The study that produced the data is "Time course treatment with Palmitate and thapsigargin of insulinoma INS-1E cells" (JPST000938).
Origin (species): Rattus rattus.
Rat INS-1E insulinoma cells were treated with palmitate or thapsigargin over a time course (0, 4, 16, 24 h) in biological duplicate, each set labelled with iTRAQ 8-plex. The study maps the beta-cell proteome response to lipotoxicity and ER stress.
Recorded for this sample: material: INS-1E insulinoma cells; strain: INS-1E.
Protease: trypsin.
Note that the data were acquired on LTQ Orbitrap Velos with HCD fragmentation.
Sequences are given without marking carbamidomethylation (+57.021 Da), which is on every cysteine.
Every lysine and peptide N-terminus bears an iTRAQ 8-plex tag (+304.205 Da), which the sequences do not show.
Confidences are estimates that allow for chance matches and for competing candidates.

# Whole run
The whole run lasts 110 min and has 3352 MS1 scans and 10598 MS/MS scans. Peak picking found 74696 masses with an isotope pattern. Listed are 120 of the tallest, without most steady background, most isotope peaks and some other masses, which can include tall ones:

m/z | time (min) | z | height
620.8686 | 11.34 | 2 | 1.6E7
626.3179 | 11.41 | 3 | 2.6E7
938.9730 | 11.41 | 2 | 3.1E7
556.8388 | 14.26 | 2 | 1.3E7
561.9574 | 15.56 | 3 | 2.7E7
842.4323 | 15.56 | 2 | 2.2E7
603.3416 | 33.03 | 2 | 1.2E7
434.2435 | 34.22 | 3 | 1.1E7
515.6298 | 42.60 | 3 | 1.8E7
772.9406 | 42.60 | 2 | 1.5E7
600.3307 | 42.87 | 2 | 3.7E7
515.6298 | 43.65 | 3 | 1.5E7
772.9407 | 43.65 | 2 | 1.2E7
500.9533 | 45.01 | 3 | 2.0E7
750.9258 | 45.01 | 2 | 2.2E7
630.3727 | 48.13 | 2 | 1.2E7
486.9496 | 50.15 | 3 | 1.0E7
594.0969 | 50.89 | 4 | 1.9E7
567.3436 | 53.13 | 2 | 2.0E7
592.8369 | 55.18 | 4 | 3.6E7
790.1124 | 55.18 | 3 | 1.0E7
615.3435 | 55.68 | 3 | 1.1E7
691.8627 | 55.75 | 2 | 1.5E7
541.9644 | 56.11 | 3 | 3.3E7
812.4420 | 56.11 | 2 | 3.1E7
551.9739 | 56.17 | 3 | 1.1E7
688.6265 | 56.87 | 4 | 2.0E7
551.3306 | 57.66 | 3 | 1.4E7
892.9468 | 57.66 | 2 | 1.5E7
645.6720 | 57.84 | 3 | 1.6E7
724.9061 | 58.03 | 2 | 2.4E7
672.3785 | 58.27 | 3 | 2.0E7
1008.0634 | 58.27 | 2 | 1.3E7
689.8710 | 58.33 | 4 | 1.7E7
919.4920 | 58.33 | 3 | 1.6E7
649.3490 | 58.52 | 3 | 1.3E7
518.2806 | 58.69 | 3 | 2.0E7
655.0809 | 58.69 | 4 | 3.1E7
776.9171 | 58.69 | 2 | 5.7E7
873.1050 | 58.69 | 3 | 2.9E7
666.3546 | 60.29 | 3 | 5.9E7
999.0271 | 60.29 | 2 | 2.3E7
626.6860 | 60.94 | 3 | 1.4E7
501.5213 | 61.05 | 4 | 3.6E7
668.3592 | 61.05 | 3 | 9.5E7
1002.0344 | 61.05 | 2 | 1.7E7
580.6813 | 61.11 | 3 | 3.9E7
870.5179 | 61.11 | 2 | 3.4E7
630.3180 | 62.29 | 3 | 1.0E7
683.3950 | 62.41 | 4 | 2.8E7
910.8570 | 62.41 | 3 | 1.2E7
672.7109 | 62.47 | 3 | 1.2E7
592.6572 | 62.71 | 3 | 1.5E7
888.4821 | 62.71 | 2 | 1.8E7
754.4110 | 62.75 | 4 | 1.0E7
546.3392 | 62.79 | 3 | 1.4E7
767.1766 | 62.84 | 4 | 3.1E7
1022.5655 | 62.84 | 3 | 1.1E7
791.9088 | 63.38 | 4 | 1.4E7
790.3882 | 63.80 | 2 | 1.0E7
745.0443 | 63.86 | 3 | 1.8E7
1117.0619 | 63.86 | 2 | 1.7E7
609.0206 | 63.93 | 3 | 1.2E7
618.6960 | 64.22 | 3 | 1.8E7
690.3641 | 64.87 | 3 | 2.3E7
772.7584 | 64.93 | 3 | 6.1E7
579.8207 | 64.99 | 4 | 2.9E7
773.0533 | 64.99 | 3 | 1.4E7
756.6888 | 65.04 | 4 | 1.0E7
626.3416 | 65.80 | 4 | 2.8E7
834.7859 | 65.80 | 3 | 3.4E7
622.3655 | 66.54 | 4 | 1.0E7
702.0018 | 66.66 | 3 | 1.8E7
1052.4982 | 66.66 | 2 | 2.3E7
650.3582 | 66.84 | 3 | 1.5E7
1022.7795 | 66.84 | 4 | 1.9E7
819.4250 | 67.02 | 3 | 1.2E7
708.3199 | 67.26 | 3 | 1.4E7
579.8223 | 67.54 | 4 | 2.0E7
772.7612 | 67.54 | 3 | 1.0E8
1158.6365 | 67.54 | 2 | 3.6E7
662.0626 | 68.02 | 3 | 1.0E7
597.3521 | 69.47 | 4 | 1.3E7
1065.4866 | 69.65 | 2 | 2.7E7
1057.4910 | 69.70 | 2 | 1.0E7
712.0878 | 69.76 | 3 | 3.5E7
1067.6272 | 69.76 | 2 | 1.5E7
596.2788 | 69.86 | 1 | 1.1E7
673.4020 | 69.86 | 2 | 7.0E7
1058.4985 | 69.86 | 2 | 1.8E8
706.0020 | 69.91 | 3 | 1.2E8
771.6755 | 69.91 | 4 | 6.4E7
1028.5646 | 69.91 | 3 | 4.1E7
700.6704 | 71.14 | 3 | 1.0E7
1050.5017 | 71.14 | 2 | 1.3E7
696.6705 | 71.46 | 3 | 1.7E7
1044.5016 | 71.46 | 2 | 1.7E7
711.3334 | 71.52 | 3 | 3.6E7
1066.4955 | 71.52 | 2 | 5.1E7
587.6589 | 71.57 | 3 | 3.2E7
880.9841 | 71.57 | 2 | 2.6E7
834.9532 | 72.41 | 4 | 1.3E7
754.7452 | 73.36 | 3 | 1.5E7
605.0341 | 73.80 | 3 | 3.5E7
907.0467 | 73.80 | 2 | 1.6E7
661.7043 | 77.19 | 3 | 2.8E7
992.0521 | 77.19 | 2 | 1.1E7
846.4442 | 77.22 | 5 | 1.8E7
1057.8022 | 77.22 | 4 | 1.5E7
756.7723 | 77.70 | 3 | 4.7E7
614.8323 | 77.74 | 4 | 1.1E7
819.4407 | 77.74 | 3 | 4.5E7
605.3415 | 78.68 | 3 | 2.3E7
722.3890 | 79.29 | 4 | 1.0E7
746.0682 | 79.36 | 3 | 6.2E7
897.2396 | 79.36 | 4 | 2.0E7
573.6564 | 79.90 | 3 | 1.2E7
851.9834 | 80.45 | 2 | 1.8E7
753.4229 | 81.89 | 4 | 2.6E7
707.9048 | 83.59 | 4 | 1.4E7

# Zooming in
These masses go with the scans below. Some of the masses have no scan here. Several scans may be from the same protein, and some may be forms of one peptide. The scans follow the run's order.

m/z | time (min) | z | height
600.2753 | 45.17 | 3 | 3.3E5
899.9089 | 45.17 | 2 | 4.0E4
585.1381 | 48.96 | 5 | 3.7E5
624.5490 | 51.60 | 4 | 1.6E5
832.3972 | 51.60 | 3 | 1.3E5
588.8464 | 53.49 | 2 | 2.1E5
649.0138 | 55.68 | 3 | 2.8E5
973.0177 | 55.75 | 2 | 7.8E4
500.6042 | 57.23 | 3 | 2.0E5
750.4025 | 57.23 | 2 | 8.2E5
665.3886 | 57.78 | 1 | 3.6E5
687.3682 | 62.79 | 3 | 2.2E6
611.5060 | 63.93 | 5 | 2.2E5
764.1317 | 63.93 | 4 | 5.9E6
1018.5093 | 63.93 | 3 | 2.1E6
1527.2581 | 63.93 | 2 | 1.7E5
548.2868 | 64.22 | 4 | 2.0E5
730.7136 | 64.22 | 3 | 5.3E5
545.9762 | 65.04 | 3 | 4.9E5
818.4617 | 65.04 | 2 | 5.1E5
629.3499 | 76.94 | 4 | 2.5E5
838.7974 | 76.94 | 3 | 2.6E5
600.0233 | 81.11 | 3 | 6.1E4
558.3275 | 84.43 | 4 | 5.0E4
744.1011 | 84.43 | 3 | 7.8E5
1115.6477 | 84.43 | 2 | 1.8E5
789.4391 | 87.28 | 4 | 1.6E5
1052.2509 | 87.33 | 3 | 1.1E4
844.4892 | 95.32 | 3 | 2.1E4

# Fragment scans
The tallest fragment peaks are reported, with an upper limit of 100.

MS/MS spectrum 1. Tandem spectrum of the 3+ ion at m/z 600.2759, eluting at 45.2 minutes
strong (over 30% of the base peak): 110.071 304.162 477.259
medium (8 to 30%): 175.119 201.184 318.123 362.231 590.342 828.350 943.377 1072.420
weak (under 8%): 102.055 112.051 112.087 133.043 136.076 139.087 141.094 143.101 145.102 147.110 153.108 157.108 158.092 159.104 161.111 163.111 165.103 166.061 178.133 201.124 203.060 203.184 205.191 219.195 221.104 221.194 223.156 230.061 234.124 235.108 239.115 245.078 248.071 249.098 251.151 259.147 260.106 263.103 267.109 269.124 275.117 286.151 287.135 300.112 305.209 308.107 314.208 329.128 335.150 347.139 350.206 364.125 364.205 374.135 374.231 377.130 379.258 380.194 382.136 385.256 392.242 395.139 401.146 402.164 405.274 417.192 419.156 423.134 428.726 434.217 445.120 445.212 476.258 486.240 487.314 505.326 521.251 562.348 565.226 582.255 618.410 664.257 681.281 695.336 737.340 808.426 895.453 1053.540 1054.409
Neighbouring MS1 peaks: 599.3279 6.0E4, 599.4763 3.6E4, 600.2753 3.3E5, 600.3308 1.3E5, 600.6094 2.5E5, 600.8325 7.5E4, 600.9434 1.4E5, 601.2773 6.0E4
Fragment ions:
175.119 y1+ +R
335.150 y2+ +C
434.217 y3+ +V
521.251 y4+ +S
681.281 y5+ +C
828.350 y6+ +F
943.377 y7+ +D
1072.420 y8+ +E
362.231 b1+ +G
477.259 b2+ +D
590.342 b3+ +I
364.205 b4++ +H
428.726 b5++ +E
486.240 b6++ +D
157.108 y1-H2O+
158.092 y1-NH3+
318.123 y2-NH3+
417.192 y3-NH3+
664.257 y5-NH3+
1054.409 y8-H2O+
562.348 a3+
223.156 int(IH-CO)
230.061 int(CS-H2O)
235.108 int(DF-CO)
239.115 int(HE-CO)
245.078 int(ED)
248.071 int(CS)
249.098 int(HE-H2O)
251.151 int(IH)
260.106 int(VC)
263.103 int(DF)
267.109 int(HE)
308.107 int(FC)
329.128 int(CSV-H2O)
347.139 int(CSV)
364.125 int(HED-H2O)
377.130 int(FCS-H2O)
380.194 int(IHE)
382.136 int(HED)
395.139 int(FCS)
423.134 int(DFC)
102.055 Imm-E
110.071 Imm-H
112.087 Imm-R-NH3
133.043 Imm-C(cam)
305.209 intact tag
Leading candidate: GDIHEDFCSVCR
Conf.: high
Source protein: PHD finger protein 21A (Phf21a, F1M6K4, Rattus norvegicus)

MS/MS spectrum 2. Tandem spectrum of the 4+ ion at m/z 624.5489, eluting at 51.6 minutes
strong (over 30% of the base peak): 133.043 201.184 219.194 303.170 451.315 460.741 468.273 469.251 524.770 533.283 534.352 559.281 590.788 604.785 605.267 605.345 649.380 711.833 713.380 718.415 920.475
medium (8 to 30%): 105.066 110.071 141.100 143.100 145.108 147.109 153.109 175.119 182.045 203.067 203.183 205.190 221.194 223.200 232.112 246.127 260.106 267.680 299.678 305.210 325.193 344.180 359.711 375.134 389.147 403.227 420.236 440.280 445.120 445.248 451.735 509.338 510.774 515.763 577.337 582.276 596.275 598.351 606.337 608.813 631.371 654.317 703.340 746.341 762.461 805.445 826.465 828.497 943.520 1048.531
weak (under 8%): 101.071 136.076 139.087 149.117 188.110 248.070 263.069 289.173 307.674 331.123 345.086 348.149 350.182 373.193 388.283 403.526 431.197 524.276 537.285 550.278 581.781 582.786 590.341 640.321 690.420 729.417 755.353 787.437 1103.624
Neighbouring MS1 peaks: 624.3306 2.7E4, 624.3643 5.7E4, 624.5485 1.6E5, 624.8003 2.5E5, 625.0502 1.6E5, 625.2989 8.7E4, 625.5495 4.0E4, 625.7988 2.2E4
Fragment ions:
451.315 y1+ +K
598.351 y2+ +M[+15.9949]
299.678 y2++
713.380 y3+ +D
826.465 y4+ +L
468.273 b1+ +Y
303.170 b2++ +H
718.415 b3+ +L
359.711 b3++
805.445 b4+ +S
403.227 b4++
920.475 b5+ +D
460.741 b5++
1048.531 b6+ +Q
524.770 b6++
604.785 b7++ +C
654.317 b8++ +V
711.833 b9++ +D
755.353 b10++ +S
534.352 y2-CH4SO+
267.680 y2-CH4SO++
649.380 y3-CH4SO+
762.461 y4-CH4SO+
787.437 b4-H2O+
451.735 b5-H2O++
515.763 b6-H2O++
596.275 b7-NH3++
746.341 b10-H2O++
440.280 a1+
577.337 a2+
690.420 a3+
203.067 int(SD)
232.112 int(CV-CO)
248.070 int(SC)
260.106 int(CV)
263.069 int(DM[+15.9949])
331.123 int(SDQ)
375.134 int(CVD)
389.147 int(CLD)
101.071 Imm-Q
110.071 Imm-H
133.043 Imm-C(cam)
136.076 Imm-Y
305.210 intact tag
Leading candidate: YHLSDQCVDSCLDM[+15.9949]K
Conf.: high
Source protein: von Willebrand factor A domain-containing protein 5A (Vwa5al1, D4A1U8, Rattus norvegicus)

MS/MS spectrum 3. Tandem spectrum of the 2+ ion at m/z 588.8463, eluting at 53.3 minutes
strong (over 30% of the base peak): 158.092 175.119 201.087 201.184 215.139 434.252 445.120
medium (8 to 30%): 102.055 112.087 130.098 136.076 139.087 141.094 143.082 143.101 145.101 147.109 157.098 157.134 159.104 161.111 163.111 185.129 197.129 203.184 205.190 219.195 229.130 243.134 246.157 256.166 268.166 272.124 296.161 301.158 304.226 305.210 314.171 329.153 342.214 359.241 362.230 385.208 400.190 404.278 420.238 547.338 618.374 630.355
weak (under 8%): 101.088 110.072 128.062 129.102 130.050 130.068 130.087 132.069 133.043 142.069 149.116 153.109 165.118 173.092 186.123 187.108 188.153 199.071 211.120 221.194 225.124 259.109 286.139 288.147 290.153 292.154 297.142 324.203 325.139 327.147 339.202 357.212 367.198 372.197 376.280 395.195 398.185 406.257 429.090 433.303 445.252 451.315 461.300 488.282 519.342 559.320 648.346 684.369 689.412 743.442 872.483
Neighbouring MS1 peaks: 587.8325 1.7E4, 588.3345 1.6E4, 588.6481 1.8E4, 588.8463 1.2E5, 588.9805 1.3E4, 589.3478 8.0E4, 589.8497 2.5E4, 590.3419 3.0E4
Fragment ions:
175.119 y1+ +R
246.157 y2+ +A
359.241 y3+ +L
488.282 y4+ +E
559.320 y5+ +A
630.355 y6+ +A
743.442 y7+ +L
434.252 b1+ +E
547.338 b2+ +L
618.374 b3+ +A
689.412 b4+ +A
158.092 y1-NH3+
229.130 y2-NH3+
342.214 y3-NH3+
406.257 a1+
519.342 a2+
256.166 int(LAA)
272.124 int(AAE)
296.161 int(AEL-H2O)
314.171 int(AEL)
385.208 int(LAAE)
102.055 Imm-E
112.087 Imm-R-NH3
305.210 intact tag
Leading candidate: ELAAELAR
Conf.: fairly high
Source protein: mitogen-activated protein kinase kinase kinase (Map3k5, A0A8I6AEL0, Rattus norvegicus)

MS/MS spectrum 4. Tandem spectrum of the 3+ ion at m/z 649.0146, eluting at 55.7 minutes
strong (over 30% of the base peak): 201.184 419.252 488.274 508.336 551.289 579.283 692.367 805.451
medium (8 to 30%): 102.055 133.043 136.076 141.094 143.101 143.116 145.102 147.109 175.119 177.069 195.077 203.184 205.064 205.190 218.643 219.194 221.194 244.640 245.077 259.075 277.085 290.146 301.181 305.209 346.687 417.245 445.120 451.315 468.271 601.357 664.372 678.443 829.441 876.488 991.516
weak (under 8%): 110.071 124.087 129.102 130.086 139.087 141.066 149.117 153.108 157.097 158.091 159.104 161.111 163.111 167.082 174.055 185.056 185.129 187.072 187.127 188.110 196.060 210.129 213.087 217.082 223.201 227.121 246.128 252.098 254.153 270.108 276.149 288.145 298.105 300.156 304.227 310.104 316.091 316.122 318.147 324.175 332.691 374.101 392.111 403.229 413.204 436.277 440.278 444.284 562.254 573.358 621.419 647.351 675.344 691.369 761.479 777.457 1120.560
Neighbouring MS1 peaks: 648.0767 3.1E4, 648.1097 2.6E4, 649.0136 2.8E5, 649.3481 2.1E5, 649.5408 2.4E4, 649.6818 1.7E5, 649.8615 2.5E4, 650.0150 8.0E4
Fragment ions:
451.315 y1+ +K
508.336 y2+ +G
621.419 y3+ +L
678.443 y4+ +G
419.252 b1+ +N
579.283 b2+ +C
692.367 b3+ +I
805.451 b4+ +L
876.488 b5+ +A
991.516 b6+ +D
1120.560 b7+ +E
761.479 y5-CH4SO+
562.254 b2-NH3+
675.344 b3-NH3+
551.289 a2+
664.372 a3+
777.457 a4+
177.069 int(M[+15.9949]G-CO)
185.129 int(LA)
187.072 int(AD)
205.064 int(M[+15.9949]G)
217.082 int(DE-CO)
245.077 int(DE)
259.075 int(EM[+15.9949]-H2O)
277.085 int(EM[+15.9949])
300.156 int(LAD)
318.147 int(M[+15.9949]GL)
374.101 int(DEM[+15.9949]-H2O)
392.111 int(DEM[+15.9949])
102.055 Imm-E
133.043 Imm-C(cam)
305.209 intact tag
Leading candidate: NCILADEM[+15.9949]GLGK
Conf.: high
Source protein: Chromodomain-helicase-DNA-binding protein 6 (Chd6, D3ZA12, Rattus norvegicus) (or a close relative)

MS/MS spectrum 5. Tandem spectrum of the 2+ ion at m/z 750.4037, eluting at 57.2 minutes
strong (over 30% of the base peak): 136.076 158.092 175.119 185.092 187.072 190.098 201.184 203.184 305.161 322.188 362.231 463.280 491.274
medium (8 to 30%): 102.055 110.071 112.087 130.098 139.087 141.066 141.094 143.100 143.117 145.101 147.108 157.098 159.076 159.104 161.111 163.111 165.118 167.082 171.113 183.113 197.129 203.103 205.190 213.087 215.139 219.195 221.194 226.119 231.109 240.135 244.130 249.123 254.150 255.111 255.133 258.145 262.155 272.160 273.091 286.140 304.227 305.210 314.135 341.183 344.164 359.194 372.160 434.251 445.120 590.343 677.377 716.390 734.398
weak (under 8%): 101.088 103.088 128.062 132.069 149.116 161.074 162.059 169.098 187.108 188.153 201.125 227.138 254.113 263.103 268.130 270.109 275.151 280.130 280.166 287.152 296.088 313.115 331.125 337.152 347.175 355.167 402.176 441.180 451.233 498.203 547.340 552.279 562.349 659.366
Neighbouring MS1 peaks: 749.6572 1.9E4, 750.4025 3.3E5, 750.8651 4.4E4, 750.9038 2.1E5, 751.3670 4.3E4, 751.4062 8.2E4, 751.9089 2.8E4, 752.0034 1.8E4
Fragment ions:
175.119 y1+ +R
322.188 y2+ +F
451.233 y3+ +E
552.279 y4+ +T
362.231 b1+ +G
491.274 b2+ +E
590.343 b3+ +V
677.377 b4+ +S
734.398 b5+ +G
158.092 y1-NH3+
305.161 y2-NH3+
659.366 b4-H2O+
716.390 b5-H2O+
463.280 a2+
562.349 a3+
226.119 int(VSG-H2O)
240.135 int(SGL-H2O)
244.130 int(VSG)
254.150 int(GLT-H2O)
258.145 int(SGL)
272.160 int(GLT)
359.194 int(SGLT)
102.055 Imm-E
112.087 Imm-R-NH3
305.210 intact tag
Leading candidate: GEVSGLTTEFR
Conf.: high
Source protein: tRNA-t(6)A37 methylthiotransferase (Cdkal1, A6J7N5, Rattus norvegicus)

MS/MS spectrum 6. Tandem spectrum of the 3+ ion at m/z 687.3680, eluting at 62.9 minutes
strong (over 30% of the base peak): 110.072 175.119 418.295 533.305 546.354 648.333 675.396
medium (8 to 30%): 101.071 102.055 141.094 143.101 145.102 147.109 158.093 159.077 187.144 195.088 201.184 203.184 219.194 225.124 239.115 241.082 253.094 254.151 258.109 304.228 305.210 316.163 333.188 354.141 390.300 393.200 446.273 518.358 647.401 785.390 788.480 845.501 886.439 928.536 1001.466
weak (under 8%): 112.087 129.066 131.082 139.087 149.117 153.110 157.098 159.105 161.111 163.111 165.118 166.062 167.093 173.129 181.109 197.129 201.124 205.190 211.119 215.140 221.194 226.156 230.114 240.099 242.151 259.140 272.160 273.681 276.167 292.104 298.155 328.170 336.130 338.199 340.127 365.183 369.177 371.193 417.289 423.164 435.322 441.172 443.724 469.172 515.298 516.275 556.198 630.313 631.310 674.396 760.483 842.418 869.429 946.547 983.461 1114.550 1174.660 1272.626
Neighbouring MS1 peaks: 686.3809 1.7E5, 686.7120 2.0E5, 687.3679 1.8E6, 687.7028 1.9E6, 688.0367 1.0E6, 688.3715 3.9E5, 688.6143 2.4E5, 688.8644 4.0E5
Fragment ions:
175.119 y1+ +R
276.167 y2+ +T
333.188 y3+ +G
446.273 y4+ +L
533.305 y5+ +S
648.333 y6+ +D
785.390 y7+ +H
393.200 y7++
886.439 y8+ +T
443.724 y8++
1001.466 y9+ +D
1114.550 y10+ +L
1272.626 y12+ +GT
418.295 b1+ +I
546.354 b2+ +Q
675.396 b3+ +E
788.480 b4+ +L
845.501 b5+ +G
946.547 b6+ +T
1174.660 b8+ +LD
158.093 y1-NH3+
259.140 y2-NH3+
316.163 y3-NH3+
515.298 y5-H2O+
516.275 y5-NH3+
631.310 y6-NH3+
983.461 y9-H2O+
928.536 b6-H2O+
390.300 a1+
518.358 a2+
647.401 a3+
760.483 a4+
131.082 int(GT-CO)
159.077 int(GT)
173.129 int(SL-CO)
187.144 int(TL-CO)
197.129 int(TL-H2O)
201.124 int(SL)
211.119 int(TH-CO)
215.140 int(TL)
230.114 int(QE-CO)
239.115 int(TH)
240.099 int(QE-H2O)
253.094 int(HD)
254.151 int(LGT-H2O)
258.109 int(QE)
272.160 int(LGT)
336.130 int(DTH-H2O)
340.127 int(HDS)
354.141 int(DTH)
371.193 int(QEL)
441.172 int(THDS)
469.172 int(DTHD)
101.071 Imm-Q
102.055 Imm-E
110.072 Imm-H
112.087 Imm-R-NH3
305.210 intact tag
Leading candidate: IQELGTLDTHDSLGTR
Conf.: high
Source protein: PIH1 domain-containing protein 1 (Pih1d1, Q4V7F5, Rattus norvegicus)

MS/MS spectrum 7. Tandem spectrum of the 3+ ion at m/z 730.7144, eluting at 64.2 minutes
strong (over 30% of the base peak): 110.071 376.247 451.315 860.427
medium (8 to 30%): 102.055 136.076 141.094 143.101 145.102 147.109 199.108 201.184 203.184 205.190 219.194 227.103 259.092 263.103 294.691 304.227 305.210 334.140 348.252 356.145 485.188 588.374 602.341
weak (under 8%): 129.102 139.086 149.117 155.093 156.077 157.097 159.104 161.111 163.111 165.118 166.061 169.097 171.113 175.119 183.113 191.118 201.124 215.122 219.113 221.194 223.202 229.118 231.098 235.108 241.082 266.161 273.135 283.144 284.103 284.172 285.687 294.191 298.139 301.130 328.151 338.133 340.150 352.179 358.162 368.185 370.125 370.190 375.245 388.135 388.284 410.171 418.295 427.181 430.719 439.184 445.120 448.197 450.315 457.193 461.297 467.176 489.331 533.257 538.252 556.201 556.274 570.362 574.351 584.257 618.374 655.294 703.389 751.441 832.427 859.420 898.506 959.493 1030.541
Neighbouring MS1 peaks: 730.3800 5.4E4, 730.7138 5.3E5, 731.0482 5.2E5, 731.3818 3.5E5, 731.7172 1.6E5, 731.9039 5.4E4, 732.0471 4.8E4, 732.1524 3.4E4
Fragment ions:
451.315 y1+ +K
588.374 y2+ +H
294.691 y2++
751.441 y3+ +Y
898.506 y4+ +F
859.420 y11++
376.247 b1+ +A
602.341 b3+ +PE
860.427 b5+ +EE
959.493 b6+ +V
1030.541 b7+ +A
570.362 y2-H2O+
348.252 a1+
574.351 a3+
832.427 a5+
171.113 int(VA)
191.118 int(AF-CO)
199.108 int(PE-CO)
201.124 int(EV-CO)
219.113 int(AF)
227.103 int(PE)
229.118 int(EV)
231.098 int(EE-CO)
235.108 int(FD-CO)
241.082 int(EE-H2O)
259.092 int(EE)
263.103 int(FD)
273.135 int(YH-CO)
301.130 int(YH)
334.140 int(AFD)
338.133 int(PEE-H2O)
340.150 int(EEV-H2O)
356.145 int(PEE)
358.162 int(EEV)
370.125 int(EEE-H2O)
388.135 int(EEE)
410.171 int(FDF)
448.197 int(FYH)
485.188 int(PEEE)
584.257 int(PEEEV)
655.294 int(PEEEVA)
102.055 Imm-E
110.071 Imm-H
136.076 Imm-Y
305.210 intact tag
Leading candidate: APEEEVAFDFYHK
Conf.: high
Source protein: E3 ubiquitin-protein ligase (Ubr1, D5MTG9, Rattus norvegicus)

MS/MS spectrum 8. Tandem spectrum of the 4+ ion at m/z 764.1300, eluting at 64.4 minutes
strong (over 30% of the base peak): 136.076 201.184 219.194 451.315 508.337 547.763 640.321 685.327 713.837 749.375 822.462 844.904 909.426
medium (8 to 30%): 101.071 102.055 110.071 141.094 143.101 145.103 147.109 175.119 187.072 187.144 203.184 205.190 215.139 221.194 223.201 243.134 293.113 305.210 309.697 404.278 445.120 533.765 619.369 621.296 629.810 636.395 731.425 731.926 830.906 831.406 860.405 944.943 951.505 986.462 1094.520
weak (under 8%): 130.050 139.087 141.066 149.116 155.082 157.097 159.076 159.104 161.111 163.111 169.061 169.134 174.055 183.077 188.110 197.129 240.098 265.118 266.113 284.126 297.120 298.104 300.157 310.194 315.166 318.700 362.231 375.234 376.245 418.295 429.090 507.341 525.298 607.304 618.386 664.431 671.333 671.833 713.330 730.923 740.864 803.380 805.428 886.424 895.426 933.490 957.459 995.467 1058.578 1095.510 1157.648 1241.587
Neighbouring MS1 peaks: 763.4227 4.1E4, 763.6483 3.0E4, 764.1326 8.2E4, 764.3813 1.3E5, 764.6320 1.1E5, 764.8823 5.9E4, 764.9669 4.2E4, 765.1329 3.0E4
Fragment ions:
451.315 y1+ +K
508.337 y2+ +G
636.395 y3+ +Q
318.700 y3++
822.462 y5+ +GE
951.505 y6+ +E
362.231 b1+ +G
525.298 b2+ +Y
640.321 b3+ +D
803.380 b4+ +Y
860.405 b5+ +G
957.459 b6+ +P
1094.520 b7+ +H
547.763 b7++
1241.587 b8+ +F
621.296 b8++
685.327 b9++ +Q
713.837 b10++ +G
844.904 b12++ +VY
909.426 b13++ +E
944.943 b14++ +A
995.467 b15++ +T
618.386 y3-H2O+
619.369 y3-NH3+
933.490 y6-H2O+
986.462 b15-H2O++
155.082 int(GP)
157.097 int(GV)
159.076 int(EG-CO)
169.061 int(EG-H2O)
187.072 int(EG)
187.144 int(TL-CO)
197.129 int(TL-H2O)
215.139 int(TL)
243.134 int(LE)
265.118 int(YE-CO)
293.113 int(YE)
300.157 int(LEG)
101.071 Imm-Q
102.055 Imm-E
110.071 Imm-H
136.076 Imm-Y
305.210 intact tag
1095.510 b7+ 13C
Leading candidate: GYDYGPHFQGVYEATLEGEQGK
Conf.: high
Source protein: Fatty acid synthase (Fasn, P12785, Rattus norvegicus)

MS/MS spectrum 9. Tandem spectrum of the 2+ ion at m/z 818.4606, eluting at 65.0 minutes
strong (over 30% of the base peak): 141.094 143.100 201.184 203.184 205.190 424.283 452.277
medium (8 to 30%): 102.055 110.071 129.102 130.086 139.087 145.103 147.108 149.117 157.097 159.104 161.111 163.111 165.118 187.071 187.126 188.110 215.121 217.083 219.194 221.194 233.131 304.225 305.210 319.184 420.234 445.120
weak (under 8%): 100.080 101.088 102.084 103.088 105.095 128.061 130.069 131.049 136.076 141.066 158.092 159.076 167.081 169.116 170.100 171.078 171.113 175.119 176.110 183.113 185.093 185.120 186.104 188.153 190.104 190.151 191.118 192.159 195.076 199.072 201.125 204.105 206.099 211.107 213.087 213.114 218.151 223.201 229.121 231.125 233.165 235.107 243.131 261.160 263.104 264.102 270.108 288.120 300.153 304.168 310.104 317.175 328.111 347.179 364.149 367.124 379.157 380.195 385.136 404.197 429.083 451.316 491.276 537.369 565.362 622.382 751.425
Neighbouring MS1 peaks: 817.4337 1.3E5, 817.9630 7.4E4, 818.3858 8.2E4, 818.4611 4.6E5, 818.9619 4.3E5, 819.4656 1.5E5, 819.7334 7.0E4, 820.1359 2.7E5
Fragment ions:
451.316 y1+ +K
452.277 b1+ +F
565.362 b2+ +L
622.382 b3+ +G
751.425 b4+ +E
424.283 a1+
537.369 a2+
102.055 Imm-E
305.210 intact tag
Leading candidate: FLGETDFAK
Conf.: fairly high
Source protein: CAP-Gly domain-containing linker protein 1 (Clip1, Q9JK25, Rattus norvegicus)

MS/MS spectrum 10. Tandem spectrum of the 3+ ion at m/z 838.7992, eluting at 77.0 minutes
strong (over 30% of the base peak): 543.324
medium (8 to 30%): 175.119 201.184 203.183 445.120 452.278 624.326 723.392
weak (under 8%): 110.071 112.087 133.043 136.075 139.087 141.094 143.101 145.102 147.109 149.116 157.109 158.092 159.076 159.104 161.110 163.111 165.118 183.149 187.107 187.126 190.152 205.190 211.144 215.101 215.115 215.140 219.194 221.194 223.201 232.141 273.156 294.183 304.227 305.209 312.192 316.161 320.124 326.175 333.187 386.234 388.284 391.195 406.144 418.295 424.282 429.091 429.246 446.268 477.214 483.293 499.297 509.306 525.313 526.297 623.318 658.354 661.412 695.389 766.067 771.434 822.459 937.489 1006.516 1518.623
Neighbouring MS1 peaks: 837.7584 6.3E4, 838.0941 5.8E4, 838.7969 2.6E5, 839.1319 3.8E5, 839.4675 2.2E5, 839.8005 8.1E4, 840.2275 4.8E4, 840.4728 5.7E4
Fragment ions:
175.119 y1+ +R
232.141 y2+ +G
333.187 y3+ +T
446.268 y4+ +I
543.324 y5+ +P
658.354 y6+ +D
771.434 y7+ +L
452.278 b1+ +F
509.306 b2+ +G
624.326 b3+ +D
723.392 b4+ +V
822.459 b5+ +V
937.489 b6+ +D
157.109 y1-H2O+
158.092 y1-NH3+
215.115 y2-NH3+
316.161 y3-NH3+
429.246 y4-NH3+
525.313 y5-H2O+
526.297 y5-NH3+
424.282 a1+
159.076 int(TG)
183.149 int(PI-CO)
187.107 int(DV-CO)
211.144 int(PI)
215.101 int(DV)
215.140 int(TL)
294.183 int(PIT-H2O)
312.192 int(PIT)
326.175 int(LDP)
661.412 int(KLD)
112.087 Imm-R-NH3
133.043 Imm-C(cam)
305.209 intact tag
Leading candidate: FGDVVDCTLKLDPITGR
Conf.: high
Source protein: Heterogeneous nuclear ribonucleoprotein D0 (Hnrnpd, Q9JJ54, Rattus norvegicus)

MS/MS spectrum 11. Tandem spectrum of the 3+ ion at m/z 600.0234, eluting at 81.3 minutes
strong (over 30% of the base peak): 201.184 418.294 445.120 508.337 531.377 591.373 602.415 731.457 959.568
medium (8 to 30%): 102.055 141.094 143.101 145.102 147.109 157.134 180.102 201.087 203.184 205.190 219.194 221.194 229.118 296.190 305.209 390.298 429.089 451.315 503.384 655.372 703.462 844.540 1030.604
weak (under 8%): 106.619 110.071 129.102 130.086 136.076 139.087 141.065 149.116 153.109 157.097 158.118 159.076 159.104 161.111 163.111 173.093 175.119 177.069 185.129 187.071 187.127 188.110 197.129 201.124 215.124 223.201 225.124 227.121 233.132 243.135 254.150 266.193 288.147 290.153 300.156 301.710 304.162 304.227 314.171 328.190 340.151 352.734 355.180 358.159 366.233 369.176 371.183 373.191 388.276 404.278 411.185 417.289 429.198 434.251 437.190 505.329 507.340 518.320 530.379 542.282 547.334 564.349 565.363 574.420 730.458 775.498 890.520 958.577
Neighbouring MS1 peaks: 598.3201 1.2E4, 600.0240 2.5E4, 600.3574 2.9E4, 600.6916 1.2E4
Fragment ions:
451.315 y1+ +K
508.337 y2+ +G
655.372 y3+ +M[+15.9949]
328.190 y3++
418.294 b1+ +L
531.377 b2+ +L
602.415 b3+ +A
731.457 b4+ +E
844.540 b5+ +L
959.568 b6+ +D
1030.604 b7+ +A
591.373 y3-CH4SO+
296.190 y3-CH4SO++
775.498 y5-CH4SO+
890.520 y6-CH4SO+
390.298 a1+
503.384 a2+
574.420 a3+
703.462 a4+
157.134 int(LA-CO)
159.076 int(DA-CO)
173.093 int(AE-CO)
185.129 int(LA)
187.071 int(DA)
201.087 int(AE)
201.124 int(LD-CO)
225.124 int(EL-H2O)
229.118 int(LD)
243.135 int(EL)
300.156 int(LDA)
314.171 int(LAE)
340.151 int(ELD-H2O)
358.159 int(ELD)
429.198 int(AELD)
102.055 Imm-E
305.209 intact tag
Leading candidate: LLAELDAIM[+15.9949]GK
Conf.: high
Source protein: MORC family CW-type zinc finger 3 (Morc3, A0A096MIX0, Rattus norvegicus)

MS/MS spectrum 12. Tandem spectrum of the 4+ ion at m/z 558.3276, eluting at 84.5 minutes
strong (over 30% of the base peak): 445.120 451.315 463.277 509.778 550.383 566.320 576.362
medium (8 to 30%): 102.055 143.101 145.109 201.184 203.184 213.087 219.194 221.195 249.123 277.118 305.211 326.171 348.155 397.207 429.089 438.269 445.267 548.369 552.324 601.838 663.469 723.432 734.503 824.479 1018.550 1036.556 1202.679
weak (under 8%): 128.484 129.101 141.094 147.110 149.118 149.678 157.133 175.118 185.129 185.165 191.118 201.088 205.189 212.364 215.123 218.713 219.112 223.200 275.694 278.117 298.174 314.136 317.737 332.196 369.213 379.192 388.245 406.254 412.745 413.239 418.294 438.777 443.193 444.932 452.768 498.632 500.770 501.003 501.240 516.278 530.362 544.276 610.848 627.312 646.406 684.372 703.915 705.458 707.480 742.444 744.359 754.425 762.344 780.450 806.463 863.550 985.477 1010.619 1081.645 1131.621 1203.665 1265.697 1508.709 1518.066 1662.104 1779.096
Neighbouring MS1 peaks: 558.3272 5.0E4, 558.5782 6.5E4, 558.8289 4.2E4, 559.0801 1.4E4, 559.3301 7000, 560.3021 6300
Fragment ions:
451.315 y1+ +K
550.383 y2+ +V
275.694 y2++
663.469 y3+ +I
734.503 y4+ +A
863.550 y5+ +E
1010.619 y6+ +F
1081.645 y7+ +A
703.915 y10++ +PDL
754.425 y11++ +T
406.254 b1+ +T
463.277 b2+ +G
576.362 b3+ +L
723.432 b4+ +F
824.479 b5+ +T
1036.556 b7+ +PD
445.267 b2-H2O+
806.463 b5-H2O+
1018.550 b7-H2O+
1131.621 b8-H2O+
1202.679 b9-H2O+
548.369 a3+
314.136 int(TPD)
326.171 int(PDL)
332.196 int(LAF)
348.155 int(AFE)
397.207 int(PDLA)
413.239 int(EAIV)
544.276 int(PDLAF)
102.055 Imm-E
305.211 intact tag
1203.665 b9-H2O+ 13C
Leading candidate: TGLFTPDLAFEAIVK
Conf.: high
Source protein: Dynamin-2 (Dnm2, P39052, Rattus norvegicus)

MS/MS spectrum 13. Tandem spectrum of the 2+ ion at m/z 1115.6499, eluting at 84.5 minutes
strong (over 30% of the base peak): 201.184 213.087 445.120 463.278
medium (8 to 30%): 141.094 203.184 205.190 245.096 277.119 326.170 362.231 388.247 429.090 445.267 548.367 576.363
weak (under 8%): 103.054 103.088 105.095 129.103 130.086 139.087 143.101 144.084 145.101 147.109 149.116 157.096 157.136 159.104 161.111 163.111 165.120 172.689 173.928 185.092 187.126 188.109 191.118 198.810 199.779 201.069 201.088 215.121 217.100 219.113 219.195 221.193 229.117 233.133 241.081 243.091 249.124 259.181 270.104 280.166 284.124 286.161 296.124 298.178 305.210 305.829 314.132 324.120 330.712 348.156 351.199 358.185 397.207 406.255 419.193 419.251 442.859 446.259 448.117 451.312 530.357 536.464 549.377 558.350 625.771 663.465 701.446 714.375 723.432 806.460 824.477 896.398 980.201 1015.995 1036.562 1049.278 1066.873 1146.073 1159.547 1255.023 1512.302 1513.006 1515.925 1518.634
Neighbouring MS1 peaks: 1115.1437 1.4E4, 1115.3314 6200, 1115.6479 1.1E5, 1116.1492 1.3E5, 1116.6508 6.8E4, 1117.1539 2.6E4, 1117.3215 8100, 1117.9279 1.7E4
Same neutral mass as scan 12, at another charge and at about the same time. The peaks in common include that scan's b1+, b2+, b3+, b4+, b5+, b7+, y1+ and y3+.
Fragment ions:
451.312 y1+ +K
663.465 y3+ +IV
406.255 b1+ +T
463.278 b2+ +G
576.363 b3+ +L
723.432 b4+ +F
824.477 b5+ +T
1036.562 b7+ +PD
445.267 b2-H2O+
558.350 b3-H2O+
806.460 b5-H2O+
548.367 a3+
305.210 intact tag
549.377 a3+ 13C
Leading candidate: TGLFTPDLAFEAIVK
Conf.: high
Source protein: Dynamin-2 (Dnm2, P39052, Rattus norvegicus)

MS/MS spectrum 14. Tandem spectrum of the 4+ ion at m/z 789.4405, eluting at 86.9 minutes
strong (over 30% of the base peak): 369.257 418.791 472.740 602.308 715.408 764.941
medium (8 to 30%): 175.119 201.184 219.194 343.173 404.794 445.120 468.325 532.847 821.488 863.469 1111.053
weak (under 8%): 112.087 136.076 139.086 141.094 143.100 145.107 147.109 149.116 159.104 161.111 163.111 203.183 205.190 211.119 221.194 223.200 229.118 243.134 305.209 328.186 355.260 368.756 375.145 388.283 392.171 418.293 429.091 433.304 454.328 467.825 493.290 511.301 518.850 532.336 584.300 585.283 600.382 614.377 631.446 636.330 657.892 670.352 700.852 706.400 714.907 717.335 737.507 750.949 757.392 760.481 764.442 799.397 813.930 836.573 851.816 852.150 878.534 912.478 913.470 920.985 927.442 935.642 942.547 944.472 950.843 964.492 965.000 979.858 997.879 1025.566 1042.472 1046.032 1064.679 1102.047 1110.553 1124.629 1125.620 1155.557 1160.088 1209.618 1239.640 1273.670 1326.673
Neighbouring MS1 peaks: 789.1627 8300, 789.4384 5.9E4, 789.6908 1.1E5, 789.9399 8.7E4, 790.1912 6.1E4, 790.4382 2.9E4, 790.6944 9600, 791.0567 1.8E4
Fragment ions:
175.119 y1+ +R
392.171 y3+ +GC
602.308 y5+ +PL
717.335 y6+ +D
944.472 y8+ +AR
472.740 y8++
636.330 y11++ +VLD
700.852 y12++ +E
757.392 y13++ +L
813.930 y14++ +I
863.469 y15++ +V
920.985 y16++ +D
964.492 y17++ +S
1046.032 y18++ +Y
1110.553 y19++ +E
1160.088 y20++ +V
1209.618 y21++ +V
737.507 b1+ +K
369.257 b1++
836.573 b2+ +V
418.791 b2++
935.642 b3+ +V
468.325 b3++
1064.679 b4+ +E
532.847 b4++
614.377 b5++ +Y
657.892 b6++ +S
715.408 b7++ +D
764.941 b8++ +V
821.488 b9++ +I
942.547 b11++ +LE
851.816 b17+++
375.145 y3-NH3+
585.283 y5-NH3+
927.442 y8-NH3+
1042.472 y9-NH3+
1155.557 y10-NH3+
912.478 y16-NH3++
1102.047 y19-NH3++
706.400 b7-H2O++
229.118 int(VE)
243.134 int(LE)
328.186 int(VVE)
343.173 int(DAR)
112.087 Imm-R-NH3
136.076 Imm-Y
305.209 intact tag
852.150 b17+++ 13C
965.000 y17++ 13C
1111.053 y19++ 13C
Leading candidate: KVVEYSDVILEVLDARDPLGCR
Conf.: high
Source protein: G protein nucleolar 3 like (Gnl3l, D3ZMZ9, Rattus norvegicus)

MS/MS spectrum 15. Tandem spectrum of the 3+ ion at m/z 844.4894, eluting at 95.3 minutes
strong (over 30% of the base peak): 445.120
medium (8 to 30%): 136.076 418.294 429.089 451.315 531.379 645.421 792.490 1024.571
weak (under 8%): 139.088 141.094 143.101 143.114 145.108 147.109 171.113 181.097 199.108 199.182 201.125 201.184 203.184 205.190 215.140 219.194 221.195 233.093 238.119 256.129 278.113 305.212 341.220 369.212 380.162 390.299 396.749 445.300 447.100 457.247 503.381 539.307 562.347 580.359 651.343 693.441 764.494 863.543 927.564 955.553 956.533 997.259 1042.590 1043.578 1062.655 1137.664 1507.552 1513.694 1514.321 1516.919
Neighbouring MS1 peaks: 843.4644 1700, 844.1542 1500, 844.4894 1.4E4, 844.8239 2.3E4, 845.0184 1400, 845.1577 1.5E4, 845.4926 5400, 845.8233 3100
Fragment ions:
451.315 y1+ +K
580.359 y2+ +E
693.441 y3+ +L
863.543 y5+ +GI
418.294 b1+ +L
531.379 b2+ +L
645.421 b3+ +N
792.490 b4+ +F
955.553 b5+ +Y
1042.590 b6+ +S
562.347 y2-H2O+
1024.571 b6-H2O+
1137.664 b7-H2O+
390.299 a1+
503.381 a2+
764.494 a4+
927.564 a5+
238.119 int(PTG-H2O)
256.129 int(PTG)
369.212 int(PTGI)
136.076 Imm-Y
305.212 intact tag
1043.578 b6+ 13C
Leading candidate: LLNFYSLISDPTGILEK
Conf.: high
Source protein: Bridge-like lipid transfer protein family member 1 (Bltp1, F1LVK0, Rattus norvegicus)

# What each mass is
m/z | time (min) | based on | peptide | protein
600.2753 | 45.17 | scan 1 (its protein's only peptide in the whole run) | GDIHEDFCSVCR | Phf21a (rests on one peptide)
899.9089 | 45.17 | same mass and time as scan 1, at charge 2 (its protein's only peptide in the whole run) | GDIHEDFCSVCR | Phf21a (rests on one peptide)
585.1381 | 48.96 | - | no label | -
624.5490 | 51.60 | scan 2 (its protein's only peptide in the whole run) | YHLSDQCVDSCLDM[+15.9949]K | Vwa5al1 (rests on one peptide)
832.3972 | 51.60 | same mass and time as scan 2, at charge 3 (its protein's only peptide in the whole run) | YHLSDQCVDSCLDM[+15.9949]K | Vwa5al1 (rests on one peptide)
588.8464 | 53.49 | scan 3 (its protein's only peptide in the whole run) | ELAAELAR | Map3k5 (rests on one peptide)
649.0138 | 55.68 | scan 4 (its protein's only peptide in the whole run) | NCILADEM[+15.9949]GLGK | Chd6 (or a close relative) (rests on one peptide)
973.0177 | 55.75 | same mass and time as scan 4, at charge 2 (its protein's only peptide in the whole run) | NCILADEM[+15.9949]GLGK | Chd6 (or a close relative) (rests on one peptide)
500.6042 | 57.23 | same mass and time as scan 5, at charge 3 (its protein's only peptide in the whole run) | GEVSGLTTEFR | Cdkal1 (rests on one peptide)
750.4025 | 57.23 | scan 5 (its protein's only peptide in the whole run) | GEVSGLTTEFR | Cdkal1 (rests on one peptide)
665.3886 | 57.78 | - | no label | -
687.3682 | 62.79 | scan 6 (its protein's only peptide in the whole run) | IQELGTLDTHDSLGTR | Pih1d1 (rests on one peptide)
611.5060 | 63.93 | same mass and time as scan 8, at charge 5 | GYDYGPHFQGVYEATLEGEQGK | Fasn
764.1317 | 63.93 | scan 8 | GYDYGPHFQGVYEATLEGEQGK | Fasn
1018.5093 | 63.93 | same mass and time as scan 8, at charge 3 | GYDYGPHFQGVYEATLEGEQGK | Fasn
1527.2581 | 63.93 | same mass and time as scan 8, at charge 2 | GYDYGPHFQGVYEATLEGEQGK | Fasn
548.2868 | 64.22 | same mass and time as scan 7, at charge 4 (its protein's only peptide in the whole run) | APEEEVAFDFYHK | Ubr1 (rests on one peptide)
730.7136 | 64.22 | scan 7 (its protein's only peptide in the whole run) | APEEEVAFDFYHK | Ubr1 (rests on one peptide)
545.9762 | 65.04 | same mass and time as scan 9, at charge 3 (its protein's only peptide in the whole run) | FLGETDFAK | Clip1 (rests on one peptide)
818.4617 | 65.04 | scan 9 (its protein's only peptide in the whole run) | FLGETDFAK | Clip1 (rests on one peptide)
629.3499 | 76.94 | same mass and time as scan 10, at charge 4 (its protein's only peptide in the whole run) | FGDVVDCTLKLDPITGR | Hnrnpd (rests on one peptide)
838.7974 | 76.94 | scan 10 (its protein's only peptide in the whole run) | FGDVVDCTLKLDPITGR | Hnrnpd (rests on one peptide)
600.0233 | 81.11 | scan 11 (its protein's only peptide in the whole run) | LLAELDAIM[+15.9949]GK | Morc3 (rests on one peptide)
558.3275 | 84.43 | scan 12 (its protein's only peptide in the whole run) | TGLFTPDLAFEAIVK | Dnm2 (rests on one peptide)
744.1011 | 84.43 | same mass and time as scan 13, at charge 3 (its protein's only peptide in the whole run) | TGLFTPDLAFEAIVK | Dnm2 (rests on one peptide)
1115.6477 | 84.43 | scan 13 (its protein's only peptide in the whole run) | TGLFTPDLAFEAIVK | Dnm2 (rests on one peptide)
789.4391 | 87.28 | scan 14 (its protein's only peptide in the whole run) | KVVEYSDVILEVLDARDPLGCR | Gnl3l (rests on one peptide)
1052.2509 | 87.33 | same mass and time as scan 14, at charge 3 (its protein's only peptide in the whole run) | KVVEYSDVILEVLDARDPLGCR | Gnl3l (rests on one peptide)
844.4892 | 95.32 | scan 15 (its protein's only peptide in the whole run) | LLNFYSLISDPTGILEK | Bltp1 (rests on one peptide)